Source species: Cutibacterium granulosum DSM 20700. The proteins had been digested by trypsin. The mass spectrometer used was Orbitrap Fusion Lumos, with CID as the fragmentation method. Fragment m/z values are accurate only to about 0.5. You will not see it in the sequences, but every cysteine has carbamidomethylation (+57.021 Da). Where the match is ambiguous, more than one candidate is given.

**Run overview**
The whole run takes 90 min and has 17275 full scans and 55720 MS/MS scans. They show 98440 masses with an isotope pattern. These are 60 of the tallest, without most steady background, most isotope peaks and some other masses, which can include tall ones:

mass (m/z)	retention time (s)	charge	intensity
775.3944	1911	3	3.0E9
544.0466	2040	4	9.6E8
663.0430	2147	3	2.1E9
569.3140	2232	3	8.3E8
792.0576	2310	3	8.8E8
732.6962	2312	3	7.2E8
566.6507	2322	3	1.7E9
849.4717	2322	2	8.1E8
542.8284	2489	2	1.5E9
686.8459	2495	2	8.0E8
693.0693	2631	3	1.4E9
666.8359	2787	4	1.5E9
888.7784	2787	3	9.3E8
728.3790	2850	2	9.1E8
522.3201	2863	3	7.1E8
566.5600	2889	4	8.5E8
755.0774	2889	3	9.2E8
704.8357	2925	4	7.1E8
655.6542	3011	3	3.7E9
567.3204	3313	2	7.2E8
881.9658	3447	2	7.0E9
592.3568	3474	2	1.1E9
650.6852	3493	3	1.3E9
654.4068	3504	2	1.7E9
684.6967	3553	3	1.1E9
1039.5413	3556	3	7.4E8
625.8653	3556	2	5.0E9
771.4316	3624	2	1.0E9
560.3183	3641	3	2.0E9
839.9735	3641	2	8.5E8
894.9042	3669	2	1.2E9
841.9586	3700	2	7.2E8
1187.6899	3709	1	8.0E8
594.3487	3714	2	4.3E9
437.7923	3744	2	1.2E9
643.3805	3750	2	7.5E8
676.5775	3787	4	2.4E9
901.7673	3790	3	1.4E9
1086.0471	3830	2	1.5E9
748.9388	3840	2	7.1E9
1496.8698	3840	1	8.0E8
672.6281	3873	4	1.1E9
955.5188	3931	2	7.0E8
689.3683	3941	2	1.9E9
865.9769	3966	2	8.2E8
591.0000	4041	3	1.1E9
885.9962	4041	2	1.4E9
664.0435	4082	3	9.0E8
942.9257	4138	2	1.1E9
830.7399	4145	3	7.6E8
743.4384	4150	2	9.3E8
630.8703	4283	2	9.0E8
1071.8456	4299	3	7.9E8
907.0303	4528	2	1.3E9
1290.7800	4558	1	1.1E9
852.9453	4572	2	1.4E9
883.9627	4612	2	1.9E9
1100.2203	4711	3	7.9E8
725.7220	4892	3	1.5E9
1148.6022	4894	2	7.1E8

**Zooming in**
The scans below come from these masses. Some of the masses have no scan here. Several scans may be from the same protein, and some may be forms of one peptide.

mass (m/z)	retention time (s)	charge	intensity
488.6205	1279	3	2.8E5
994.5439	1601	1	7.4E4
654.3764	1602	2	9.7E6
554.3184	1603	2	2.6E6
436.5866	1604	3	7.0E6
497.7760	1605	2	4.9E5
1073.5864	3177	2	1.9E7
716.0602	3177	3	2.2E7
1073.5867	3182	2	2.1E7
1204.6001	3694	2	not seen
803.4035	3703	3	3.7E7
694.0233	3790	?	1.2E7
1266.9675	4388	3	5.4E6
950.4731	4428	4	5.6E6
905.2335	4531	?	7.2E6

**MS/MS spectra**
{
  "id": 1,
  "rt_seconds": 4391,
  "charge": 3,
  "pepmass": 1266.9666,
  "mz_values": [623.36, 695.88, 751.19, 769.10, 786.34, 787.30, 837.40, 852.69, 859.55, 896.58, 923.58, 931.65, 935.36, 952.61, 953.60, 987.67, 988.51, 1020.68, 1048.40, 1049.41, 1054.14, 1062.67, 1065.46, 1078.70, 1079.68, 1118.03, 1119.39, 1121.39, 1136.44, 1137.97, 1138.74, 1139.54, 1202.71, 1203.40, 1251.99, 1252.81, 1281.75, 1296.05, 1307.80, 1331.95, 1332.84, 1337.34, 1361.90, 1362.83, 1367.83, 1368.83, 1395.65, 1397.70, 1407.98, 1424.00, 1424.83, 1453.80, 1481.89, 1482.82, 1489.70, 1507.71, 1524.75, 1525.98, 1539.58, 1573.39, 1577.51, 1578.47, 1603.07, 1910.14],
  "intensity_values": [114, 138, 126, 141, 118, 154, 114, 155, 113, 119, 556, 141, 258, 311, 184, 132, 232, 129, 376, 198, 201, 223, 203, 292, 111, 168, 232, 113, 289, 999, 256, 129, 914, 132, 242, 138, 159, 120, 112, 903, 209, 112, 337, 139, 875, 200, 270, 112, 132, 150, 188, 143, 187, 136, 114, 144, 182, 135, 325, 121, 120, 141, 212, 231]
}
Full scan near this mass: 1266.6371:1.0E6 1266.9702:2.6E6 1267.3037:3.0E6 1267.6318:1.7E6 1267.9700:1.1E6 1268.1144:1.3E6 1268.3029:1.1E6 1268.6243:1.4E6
Best hit: MFWEENDLACVEPAFIQ(+0.98)VTRPSVPEALTALHAR
Match confidence: likely, 70%
Source protein: precorrin-2 dehydrogenase (H641_08812, U1GAG4), if the peptide is right
Ion assignments:
mz,ion
852.69,y8
1078.70,y10
1361.90,y13
859.55,y16^2+
923.58,y17^2+
1054.14,y19^2+
1137.97,y21^2+
1202.71,y22^2+
1331.95,y24^2+
1367.83,y25^2+
1481.89,y27^2+
988.51,y27^3+
837.40,b6
952.61,b7
1065.46,b8
1136.44,b9
1395.65,b11
1524.75,b12
935.36,b7-17
1048.40,b8-17
1507.71,b12-17
953.60,b7 13C
1049.41,b8-17 13C
1079.68,y10 13C
1362.83,y13 13C

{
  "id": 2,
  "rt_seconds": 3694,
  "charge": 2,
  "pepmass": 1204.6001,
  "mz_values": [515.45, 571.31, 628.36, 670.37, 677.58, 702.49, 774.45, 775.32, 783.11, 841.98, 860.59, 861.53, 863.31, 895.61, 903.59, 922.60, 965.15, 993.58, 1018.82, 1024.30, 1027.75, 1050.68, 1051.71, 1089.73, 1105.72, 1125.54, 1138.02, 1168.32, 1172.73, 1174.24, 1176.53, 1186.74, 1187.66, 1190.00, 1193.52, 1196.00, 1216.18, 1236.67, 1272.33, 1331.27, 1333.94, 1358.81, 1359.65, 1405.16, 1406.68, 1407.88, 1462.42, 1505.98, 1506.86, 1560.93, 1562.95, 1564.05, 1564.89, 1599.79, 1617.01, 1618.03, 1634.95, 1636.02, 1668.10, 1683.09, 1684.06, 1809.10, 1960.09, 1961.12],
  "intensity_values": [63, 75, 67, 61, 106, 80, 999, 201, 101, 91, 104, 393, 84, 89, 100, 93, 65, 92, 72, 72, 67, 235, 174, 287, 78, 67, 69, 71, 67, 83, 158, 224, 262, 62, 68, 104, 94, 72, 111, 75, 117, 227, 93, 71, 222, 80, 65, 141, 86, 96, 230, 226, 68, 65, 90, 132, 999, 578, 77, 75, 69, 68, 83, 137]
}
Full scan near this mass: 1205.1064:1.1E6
Best hit: YREPLDEVGLGEGAPVYMSGLR
Match confidence: probable, 90%
Source protein: precorrin-2 dehydrogenase (H641_08812, U1GAG4)
Ion assignments:
mz,ion
922.60,y8
993.58,y9
1050.68,y10
1236.67,y12
1505.98,y15
1634.95,y16
1960.09,y19
774.45,b6
903.59,b7
1172.73,b10
1358.81,b12
1683.09,b16
1617.01,y16-18
1196.00,precursor-18^2+
775.32,b6 13C
1051.71,y10 13C
1359.65,b12 13C
1506.86,y15 13C
1636.02,y16 13C
1684.06,b16 13C

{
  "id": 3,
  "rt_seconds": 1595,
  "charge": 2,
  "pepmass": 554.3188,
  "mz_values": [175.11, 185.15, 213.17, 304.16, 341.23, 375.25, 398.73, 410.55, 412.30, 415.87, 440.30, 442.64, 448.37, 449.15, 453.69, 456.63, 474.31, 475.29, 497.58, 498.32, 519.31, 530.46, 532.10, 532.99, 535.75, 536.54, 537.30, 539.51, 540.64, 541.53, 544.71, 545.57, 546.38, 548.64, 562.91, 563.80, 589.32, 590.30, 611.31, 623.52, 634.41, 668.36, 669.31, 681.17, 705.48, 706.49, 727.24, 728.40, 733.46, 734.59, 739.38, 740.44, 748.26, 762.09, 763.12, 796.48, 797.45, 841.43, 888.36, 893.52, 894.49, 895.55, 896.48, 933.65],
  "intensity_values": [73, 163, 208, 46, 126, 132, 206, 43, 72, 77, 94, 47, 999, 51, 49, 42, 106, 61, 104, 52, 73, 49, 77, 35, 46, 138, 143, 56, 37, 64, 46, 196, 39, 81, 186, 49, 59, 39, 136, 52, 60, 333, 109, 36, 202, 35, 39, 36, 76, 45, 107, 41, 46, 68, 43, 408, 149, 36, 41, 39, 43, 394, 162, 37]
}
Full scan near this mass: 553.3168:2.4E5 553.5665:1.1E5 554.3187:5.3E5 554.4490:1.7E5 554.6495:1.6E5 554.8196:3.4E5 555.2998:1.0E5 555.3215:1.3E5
Best hit: LVVGAGHVAER
Match confidence: confident, 99%
Source protein: precorrin-2 dehydrogenase (H641_08812, U1GAG4)
Ion assignments:
mz,ion
175.11,y1
304.16,y2
375.25,y3
474.31,y4
611.31,y5
668.36,y6
739.38,y7
796.48,y8
398.73,y8^2+
895.55,y9
448.37,y9^2+
213.17,b2
440.30,b5
634.41,b7
733.46,b8
933.65,b10
185.15,a2
341.23,a4
412.30,a5
705.48,a8
545.57,precursor-18^2+
669.31,y6 13C
734.59,b8 13C
740.44,y7 13C
797.45,y8 13C
896.48,y9 13C

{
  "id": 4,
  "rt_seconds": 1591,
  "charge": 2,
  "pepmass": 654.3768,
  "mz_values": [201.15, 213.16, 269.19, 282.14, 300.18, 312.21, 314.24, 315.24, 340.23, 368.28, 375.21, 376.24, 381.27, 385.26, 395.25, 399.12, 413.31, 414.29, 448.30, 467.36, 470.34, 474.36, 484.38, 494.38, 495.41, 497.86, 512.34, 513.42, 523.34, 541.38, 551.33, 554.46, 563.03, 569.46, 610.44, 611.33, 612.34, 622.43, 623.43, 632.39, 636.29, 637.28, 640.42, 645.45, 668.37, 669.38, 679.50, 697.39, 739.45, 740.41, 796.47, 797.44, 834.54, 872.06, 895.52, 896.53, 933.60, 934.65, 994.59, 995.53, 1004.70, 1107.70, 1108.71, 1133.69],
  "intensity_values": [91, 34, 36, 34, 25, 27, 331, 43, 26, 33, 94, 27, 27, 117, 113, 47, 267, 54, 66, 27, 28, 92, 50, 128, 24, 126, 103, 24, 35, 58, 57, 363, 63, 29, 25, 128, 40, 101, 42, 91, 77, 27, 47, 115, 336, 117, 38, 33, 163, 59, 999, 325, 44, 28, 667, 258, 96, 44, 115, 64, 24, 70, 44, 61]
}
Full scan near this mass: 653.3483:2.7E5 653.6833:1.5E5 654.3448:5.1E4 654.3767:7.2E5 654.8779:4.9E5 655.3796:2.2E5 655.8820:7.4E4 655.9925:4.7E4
Against scan 3, this peptide measures about 200.12 Da heavier. The two peak together, so the shorter may have broken off the longer in the ion source. The peaks in common include that scan's y3, y4, y5, y6, y7, y8, y9 and y9^2+. Shifted by that mass: scan 3's b2 to 413.31 (b4 here), b5 to 640.42 (b7 here), b7 to 834.54 (b9 here), b8 to 933.60 (b10 here), b10 to 1133.69 (b12 here).
Best hit: TVLVVGAGHVAER
Match confidence: confident, 99%
Source protein: precorrin-2 dehydrogenase (H641_08812, U1GAG4)
Ion assignments:
mz,ion
375.21,y3
474.36,y4
611.33,y5
668.37,y6
739.45,y7
796.47,y8
895.52,y9
448.30,y9^2+
994.59,y10
497.86,y10^2+
1107.70,y11
554.46,y11^2+
201.15,b2
314.24,b3
413.31,b4
512.34,b5
569.46,b6
640.42,b7
697.39,b8
834.54,b9
933.60,b10
1004.70,b11
1133.69,b12
395.25,b4-18
494.38,b5-18
551.33,b6-18
622.43,b7-18
679.50,b8-18
385.26,a4
484.38,a5
541.38,a6
645.45,precursor-18^2+
376.24,y3 13C
414.29,b4 13C
495.41,b5-18 13C
513.42,b5 13C
612.34,y5 13C
623.43,b7-18 13C
669.38,y6 13C
740.41,y7 13C
797.44,y8 13C
896.53,y9 13C
934.65,b10 13C
995.53,y10 13C
1108.71,y11 13C

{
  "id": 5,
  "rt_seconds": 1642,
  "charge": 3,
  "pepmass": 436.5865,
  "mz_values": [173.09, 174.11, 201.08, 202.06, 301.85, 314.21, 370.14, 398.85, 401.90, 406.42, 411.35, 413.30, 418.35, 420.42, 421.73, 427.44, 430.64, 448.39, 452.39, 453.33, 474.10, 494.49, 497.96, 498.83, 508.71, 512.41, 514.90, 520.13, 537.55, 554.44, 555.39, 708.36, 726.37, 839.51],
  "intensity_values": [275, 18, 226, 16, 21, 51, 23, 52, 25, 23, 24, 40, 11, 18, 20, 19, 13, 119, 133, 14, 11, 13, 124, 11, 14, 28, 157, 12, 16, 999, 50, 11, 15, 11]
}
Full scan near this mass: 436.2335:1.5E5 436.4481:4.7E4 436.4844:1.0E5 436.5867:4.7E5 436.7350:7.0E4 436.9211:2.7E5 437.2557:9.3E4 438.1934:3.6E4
Same neutral mass as scan 4, at another charge. The peaks in common include scan 4's b2, b3, b4, b5, y9^2+, y10^2+ and y11^2+.
Best hit: TVLVVGAGHVAER
Match confidence: confident, 99%
Source protein: precorrin-2 dehydrogenase (H641_08812, U1GAG4)
Ion assignments:
mz,ion
398.85,y8^2+
448.39,y9^2+
497.96,y10^2+
554.44,y11^2+
201.08,b2
314.21,b3
413.30,b4
512.41,b5
173.09,a2

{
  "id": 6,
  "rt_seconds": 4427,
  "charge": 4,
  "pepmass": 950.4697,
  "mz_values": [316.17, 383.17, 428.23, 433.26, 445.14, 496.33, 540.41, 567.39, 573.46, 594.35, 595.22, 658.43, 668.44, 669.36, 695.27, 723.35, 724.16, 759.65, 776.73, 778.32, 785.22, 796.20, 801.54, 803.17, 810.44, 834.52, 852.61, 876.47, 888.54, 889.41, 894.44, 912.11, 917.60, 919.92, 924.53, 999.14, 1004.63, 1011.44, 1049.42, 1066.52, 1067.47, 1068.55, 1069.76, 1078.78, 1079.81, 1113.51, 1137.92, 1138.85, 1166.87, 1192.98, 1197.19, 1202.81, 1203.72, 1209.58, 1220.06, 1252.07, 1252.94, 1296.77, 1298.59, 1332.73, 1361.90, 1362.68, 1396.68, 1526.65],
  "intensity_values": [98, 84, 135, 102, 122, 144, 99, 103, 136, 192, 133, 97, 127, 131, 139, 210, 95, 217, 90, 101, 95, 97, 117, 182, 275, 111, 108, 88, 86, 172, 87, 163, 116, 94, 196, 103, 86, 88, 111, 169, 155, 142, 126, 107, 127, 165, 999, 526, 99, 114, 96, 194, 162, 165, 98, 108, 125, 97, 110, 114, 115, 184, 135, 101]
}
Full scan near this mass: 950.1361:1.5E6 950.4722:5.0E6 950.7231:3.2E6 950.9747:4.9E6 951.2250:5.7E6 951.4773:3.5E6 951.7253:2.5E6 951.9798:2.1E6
Best hit: MFWEENDLACVEPAFIQ(+0.98)VTRPSVPEALTALHAR
Match confidence: possible, 50%
Runners-up: MFWEENDLACVEPAFIQVTR(+0.98)PSVPEALTALHAR - unlikely, 10%
The doubt is over which residue is modified.
Source protein: precorrin-2 dehydrogenase (H641_08812, U1GAG4), if the peptide is right
Ion assignments (first sequence):
mz,ion
383.17,y3
496.33,y4
567.39,y5
668.44,y6
852.61,y8
1078.78,y10
1361.90,y13
1137.92,y21^2+
1202.81,y22^2+
594.35,b4
723.35,b5
1220.06,b20^2+
834.52,y8-18
724.16,b5 13C

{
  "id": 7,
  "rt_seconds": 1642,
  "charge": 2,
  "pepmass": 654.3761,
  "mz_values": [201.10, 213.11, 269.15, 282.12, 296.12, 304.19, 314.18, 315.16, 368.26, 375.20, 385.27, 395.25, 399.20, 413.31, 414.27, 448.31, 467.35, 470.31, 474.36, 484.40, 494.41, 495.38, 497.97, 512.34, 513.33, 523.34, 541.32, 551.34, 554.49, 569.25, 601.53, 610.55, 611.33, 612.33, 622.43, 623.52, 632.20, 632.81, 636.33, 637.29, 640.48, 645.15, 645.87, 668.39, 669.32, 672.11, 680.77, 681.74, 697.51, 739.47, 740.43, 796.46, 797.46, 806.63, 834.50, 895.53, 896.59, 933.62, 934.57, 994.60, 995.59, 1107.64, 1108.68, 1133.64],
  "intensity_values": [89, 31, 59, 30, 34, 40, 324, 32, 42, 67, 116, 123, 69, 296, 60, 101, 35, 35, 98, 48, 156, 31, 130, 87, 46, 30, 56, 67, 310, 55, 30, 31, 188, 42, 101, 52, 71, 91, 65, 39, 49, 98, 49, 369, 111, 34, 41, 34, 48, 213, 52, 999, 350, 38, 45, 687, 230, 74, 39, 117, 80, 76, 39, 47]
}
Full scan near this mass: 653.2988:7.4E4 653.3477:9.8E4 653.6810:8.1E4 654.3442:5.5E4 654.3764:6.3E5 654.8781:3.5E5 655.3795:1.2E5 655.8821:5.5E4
The same neutral mass as scan 5, in a different charge state and at about the same time. Recurring here: scan 5's b2, b3, b4, b5, y9^2+, y10^2+ and y11^2+.
Best hit: TVLVVGAGHVAER
Match confidence: confident, 99%
Source protein: precorrin-2 dehydrogenase (H641_08812, U1GAG4)
Ion assignments:
mz,ion
304.19,y2
375.20,y3
474.36,y4
611.33,y5
668.39,y6
739.47,y7
796.46,y8
895.53,y9
448.31,y9^2+
994.60,y10
497.97,y10^2+
1107.64,y11
554.49,y11^2+
201.10,b2
314.18,b3
413.31,b4
512.34,b5
640.48,b7
697.51,b8
834.50,b9
933.62,b10
1133.64,b12
395.25,b4-18
494.41,b5-18
551.34,b6-18
622.43,b7-18
385.27,a4
484.40,a5
414.27,b4 13C
612.33,y5 13C
623.52,b7-18 13C
669.32,y6 13C
740.43,y7 13C
797.46,y8 13C
896.59,y9 13C
934.57,b10 13C
995.59,y10 13C
1108.68,y11 13C

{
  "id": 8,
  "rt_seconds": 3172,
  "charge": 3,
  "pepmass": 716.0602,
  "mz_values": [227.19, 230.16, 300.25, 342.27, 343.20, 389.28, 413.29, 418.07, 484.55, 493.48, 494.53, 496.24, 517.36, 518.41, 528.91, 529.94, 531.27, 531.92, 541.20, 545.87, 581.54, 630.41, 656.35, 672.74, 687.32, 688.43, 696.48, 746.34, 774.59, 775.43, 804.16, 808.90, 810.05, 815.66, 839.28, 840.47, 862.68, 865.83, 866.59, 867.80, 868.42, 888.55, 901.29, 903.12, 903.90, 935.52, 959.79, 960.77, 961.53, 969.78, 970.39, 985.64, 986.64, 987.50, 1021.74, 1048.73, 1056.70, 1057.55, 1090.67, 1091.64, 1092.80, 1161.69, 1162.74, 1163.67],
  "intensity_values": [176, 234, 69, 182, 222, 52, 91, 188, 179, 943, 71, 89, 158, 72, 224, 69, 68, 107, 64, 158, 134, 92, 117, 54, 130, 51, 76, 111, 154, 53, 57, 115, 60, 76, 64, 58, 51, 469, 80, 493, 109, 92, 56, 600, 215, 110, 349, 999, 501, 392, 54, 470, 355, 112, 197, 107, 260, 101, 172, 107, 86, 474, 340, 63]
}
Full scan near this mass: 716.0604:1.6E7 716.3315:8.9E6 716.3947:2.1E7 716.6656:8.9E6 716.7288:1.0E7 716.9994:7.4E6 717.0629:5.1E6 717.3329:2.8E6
Best hit: LLDAGADVHVVAPNSGIQLTR
Match confidence: confident, 99%
Source protein: precorrin-2 dehydrogenase (H641_08812, U1GAG4)
Ion assignments:
mz,ion
389.28,y3
517.36,y4
630.41,y5
774.59,y7
888.55,y8
985.64,y9
493.48,y9^2+
1056.70,y10
528.91,y10^2+
696.48,y13^2+
746.34,y14^2+
839.28,y16^2+
867.80,y17^2+
903.12,y18^2+
960.77,y19^2+
227.19,b2
342.27,b3
413.29,b4
656.35,b7
496.24,b10^2+
1090.67,b11
545.87,b11^2+
1161.69,b12
581.54,b12^2+
815.66,b17^2+
518.41,y4 13C
775.43,y7 13C
1057.55,y10 13C
1091.64,b11 13C
1162.74,b12 13C

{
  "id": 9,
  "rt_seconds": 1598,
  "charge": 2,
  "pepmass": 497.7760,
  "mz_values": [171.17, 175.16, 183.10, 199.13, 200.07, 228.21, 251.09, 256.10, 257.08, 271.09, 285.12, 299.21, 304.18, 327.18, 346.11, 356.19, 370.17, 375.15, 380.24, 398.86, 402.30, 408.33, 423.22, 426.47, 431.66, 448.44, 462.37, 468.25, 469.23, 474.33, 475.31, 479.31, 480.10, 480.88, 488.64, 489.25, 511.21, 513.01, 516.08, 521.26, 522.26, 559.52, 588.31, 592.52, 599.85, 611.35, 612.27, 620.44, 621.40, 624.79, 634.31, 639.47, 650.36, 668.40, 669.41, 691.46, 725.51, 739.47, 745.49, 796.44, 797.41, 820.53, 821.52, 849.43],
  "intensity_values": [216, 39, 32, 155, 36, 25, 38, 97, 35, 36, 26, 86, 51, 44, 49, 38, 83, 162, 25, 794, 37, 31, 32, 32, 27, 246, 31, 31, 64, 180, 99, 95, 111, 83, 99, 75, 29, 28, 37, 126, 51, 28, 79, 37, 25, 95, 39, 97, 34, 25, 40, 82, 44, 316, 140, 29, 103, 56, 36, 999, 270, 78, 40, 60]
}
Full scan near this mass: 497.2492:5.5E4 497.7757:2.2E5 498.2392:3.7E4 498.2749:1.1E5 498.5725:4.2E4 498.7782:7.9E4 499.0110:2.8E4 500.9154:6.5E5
Relative to scan 3, this peptide measures about 113.09 Da lighter. The two peak together, so the shorter may have broken off the longer in the ion source. Shared peaks include that scan's y3, y4, y5, y6, y7, y8, y8^2+ and y9^2+. Moved by the same mass: scan 3's b5 to 327.18 (b4 here), b7 to 521.26 (b6 here), b8 to 620.44 (b7 here), b10 to 820.53 (b9 here).
Best hit: VVGAGHVAER
Match confidence: confident, 99%
Source protein: precorrin-2 dehydrogenase (H641_08812, U1GAG4)
Ion assignments:
mz,ion
175.16,y1
304.18,y2
375.15,y3
474.33,y4
611.35,y5
668.40,y6
739.47,y7
370.17,y7^2+
796.44,y8
398.86,y8^2+
448.44,y9^2+
199.13,b2
256.10,b3
327.18,b4
521.26,b6
620.44,b7
691.46,b8
820.53,b9
650.36,y6-18
171.17,a2
228.21,a3
299.21,a4
488.64,precursor-18^2+
522.26,b6 13C
612.27,y5 13C
621.40,b7 13C
669.41,y6 13C
797.41,y8 13C
821.52,b9 13C

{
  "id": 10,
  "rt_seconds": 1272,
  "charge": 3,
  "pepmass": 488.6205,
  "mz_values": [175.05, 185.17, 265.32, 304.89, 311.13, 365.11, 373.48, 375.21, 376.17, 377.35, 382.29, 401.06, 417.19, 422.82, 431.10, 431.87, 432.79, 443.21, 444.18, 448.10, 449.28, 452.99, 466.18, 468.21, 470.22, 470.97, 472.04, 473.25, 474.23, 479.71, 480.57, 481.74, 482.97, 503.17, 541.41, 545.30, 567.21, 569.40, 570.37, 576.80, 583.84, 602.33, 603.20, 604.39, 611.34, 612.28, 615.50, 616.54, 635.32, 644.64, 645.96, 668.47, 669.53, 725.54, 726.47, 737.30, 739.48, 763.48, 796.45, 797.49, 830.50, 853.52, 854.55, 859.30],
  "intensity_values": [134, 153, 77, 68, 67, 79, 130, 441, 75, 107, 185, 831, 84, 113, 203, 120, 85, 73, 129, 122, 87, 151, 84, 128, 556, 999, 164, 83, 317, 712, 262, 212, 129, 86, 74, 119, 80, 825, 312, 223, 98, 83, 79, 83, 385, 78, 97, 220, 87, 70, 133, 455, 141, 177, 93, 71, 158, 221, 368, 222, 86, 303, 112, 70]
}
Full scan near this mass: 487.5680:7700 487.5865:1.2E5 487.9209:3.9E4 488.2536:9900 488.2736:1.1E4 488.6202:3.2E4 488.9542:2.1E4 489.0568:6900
Compared with scan 4, this peptide measures about 156.10 Da heavier. The peaks in common include that scan's y3, y4, y5, y7 and y8. Shifted by that mass: scan 4's b3 to 470.22 (b4 here), b4 to 569.40 (b5 here), b5 to 668.47 (b6 here), b6 to 725.54 (b7 here), b8 to 853.52 (b9 here).
Best hit: RTVLVVGAGHVAER
Match confidence: confident, 99%
Source protein: precorrin-2 dehydrogenase (H641_08812, U1GAG4)
Ion assignments:
mz,ion
175.05,y1
375.21,y3
474.23,y4
611.34,y5
739.48,y7
796.45,y8
470.22,b4
569.40,b5
668.47,b6
725.54,b7
853.52,b9
541.41,a5
545.30,b11^2+ or y11-18^2+
376.17,y3 13C
570.37,b5 13C
612.28,y5 13C
669.53,b6 13C
726.47,b7 13C
797.49,y8 13C
854.55,b9 13C

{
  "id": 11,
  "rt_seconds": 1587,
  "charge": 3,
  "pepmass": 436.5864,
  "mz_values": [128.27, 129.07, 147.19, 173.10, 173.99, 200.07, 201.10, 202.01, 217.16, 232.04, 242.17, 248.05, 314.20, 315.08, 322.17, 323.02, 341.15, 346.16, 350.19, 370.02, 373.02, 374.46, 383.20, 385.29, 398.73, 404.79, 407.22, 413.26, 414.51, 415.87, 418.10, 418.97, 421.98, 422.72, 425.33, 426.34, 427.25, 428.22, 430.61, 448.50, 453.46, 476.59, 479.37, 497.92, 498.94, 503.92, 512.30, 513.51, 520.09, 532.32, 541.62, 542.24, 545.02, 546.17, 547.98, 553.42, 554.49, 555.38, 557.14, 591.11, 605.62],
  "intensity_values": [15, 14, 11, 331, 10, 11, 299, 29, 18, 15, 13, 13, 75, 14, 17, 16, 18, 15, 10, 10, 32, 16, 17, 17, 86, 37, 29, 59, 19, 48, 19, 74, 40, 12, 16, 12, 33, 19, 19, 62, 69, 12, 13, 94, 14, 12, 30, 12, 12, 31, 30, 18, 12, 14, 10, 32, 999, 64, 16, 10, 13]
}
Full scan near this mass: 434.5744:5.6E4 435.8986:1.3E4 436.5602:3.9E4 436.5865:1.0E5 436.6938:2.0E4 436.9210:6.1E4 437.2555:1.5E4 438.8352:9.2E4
The same neutral mass as scan 7, at another charge. Shared peaks include scan 7's b2, b3, b4, b5, y9^2+, y10^2+ and y11^2+.
Best hit: TVLVVGAGHVAER
Match confidence: confident, 99%
Source protein: precorrin-2 dehydrogenase (H641_08812, U1GAG4)
Ion assignments:
mz,ion
398.73,y8^2+
448.50,y9^2+
497.92,y10^2+
554.49,y11^2+
201.10,b2
314.20,b3
413.26,b4
512.30,b5
173.10,a2

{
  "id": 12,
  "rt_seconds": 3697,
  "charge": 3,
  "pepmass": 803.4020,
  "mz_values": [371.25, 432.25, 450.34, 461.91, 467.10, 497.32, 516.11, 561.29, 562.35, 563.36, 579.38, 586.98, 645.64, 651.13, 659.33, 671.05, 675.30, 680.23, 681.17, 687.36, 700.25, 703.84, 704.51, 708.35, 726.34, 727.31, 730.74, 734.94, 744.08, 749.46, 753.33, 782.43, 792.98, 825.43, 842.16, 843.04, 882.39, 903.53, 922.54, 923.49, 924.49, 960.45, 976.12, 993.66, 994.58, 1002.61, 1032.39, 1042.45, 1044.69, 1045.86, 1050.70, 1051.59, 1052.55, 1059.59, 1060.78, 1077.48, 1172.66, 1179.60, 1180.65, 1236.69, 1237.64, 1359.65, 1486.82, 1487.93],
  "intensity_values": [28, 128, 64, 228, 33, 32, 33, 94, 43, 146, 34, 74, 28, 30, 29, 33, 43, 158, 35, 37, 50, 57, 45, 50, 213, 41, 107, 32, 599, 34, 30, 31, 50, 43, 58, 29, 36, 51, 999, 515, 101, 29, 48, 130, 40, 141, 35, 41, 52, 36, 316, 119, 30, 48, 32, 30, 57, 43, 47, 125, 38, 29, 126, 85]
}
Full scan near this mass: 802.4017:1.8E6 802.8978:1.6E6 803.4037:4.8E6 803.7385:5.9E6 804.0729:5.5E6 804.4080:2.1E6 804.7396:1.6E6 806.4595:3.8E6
Same neutral mass as scan 2, in a different charge state and at about the same time. The peaks in common include scan 2's b7, b10, y8, y9, y10 and y12.
Best hit: YREPLDEVGLGEGAPVYMSGLR
Match confidence: confident, 99%
Source protein: precorrin-2 dehydrogenase (H641_08812, U1GAG4)
Ion assignments:
mz,ion
563.36,y5
726.34,y6
825.43,y7
922.54,y8
461.91,y8^2+
993.66,y9
497.32,y9^2+
1050.70,y10
1179.60,y11
1236.69,y12
703.84,y14^2+
659.33,b5
903.53,b7
1002.61,b8
1059.59,b9
1172.66,b10
586.98,b10^2+
680.23,b12^2+
1486.82,b14
744.08,b14^2+
842.16,b16^2+
734.94,b14-18^2+
432.25,y4 or b3-17
727.31,y6 13C
994.58,y9 13C
1051.59,y10 13C
1060.78,b9 13C
1237.64,y12 13C
1487.93,b14 13C

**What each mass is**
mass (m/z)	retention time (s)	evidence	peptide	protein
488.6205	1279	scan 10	RTVLVVGAGHVAER	precorrin-2 dehydrogenase (U1GAG4)
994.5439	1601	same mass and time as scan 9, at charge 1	VVGAGHVAER	precorrin-2 dehydrogenase (U1GAG4)
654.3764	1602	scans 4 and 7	TVLVVGAGHVAER	precorrin-2 dehydrogenase (U1GAG4)
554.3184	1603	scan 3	LVVGAGHVAER	precorrin-2 dehydrogenase (U1GAG4)
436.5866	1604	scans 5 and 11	TVLVVGAGHVAER	precorrin-2 dehydrogenase (U1GAG4)
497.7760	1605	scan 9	VVGAGHVAER	precorrin-2 dehydrogenase (U1GAG4)
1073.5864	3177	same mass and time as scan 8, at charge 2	LLDAGADVHVVAPNSGIQLTR	precorrin-2 dehydrogenase (U1GAG4)
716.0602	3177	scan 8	LLDAGADVHVVAPNSGIQLTR	precorrin-2 dehydrogenase (U1GAG4)
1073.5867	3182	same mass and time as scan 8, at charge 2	LLDAGADVHVVAPNSGIQLTR	precorrin-2 dehydrogenase (U1GAG4)
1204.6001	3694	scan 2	YREPLDEVGLGEGAPVYMSGLR	precorrin-2 dehydrogenase (U1GAG4)
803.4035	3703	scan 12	YREPLDEVGLGEGAPVYMSGLR	precorrin-2 dehydrogenase (U1GAG4)
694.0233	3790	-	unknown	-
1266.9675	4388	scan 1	MFWEENDLACVEPAFIQ(+0.98)VTRPSVPEALTALHAR (uncertain)	precorrin-2 dehydrogenase (U1GAG4), if the peptide is right
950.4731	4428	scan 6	MFWEENDLACVEPAFIQ(+0.98)VTRPSVPEALTALHAR (only a guess)	precorrin-2 dehydrogenase (U1GAG4), if the peptide is right
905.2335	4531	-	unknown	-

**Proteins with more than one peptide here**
- Scans 2, 3, 4, 5, 7, 8, 9, 10, 11 and 12: 6 peptides of precorrin-2 dehydrogenase (H641_08812, U1GAG4). These scans cover residues 264-285, 289-302 and 307-327 of its 424 residues. Scans 1 and 6 may belong here too.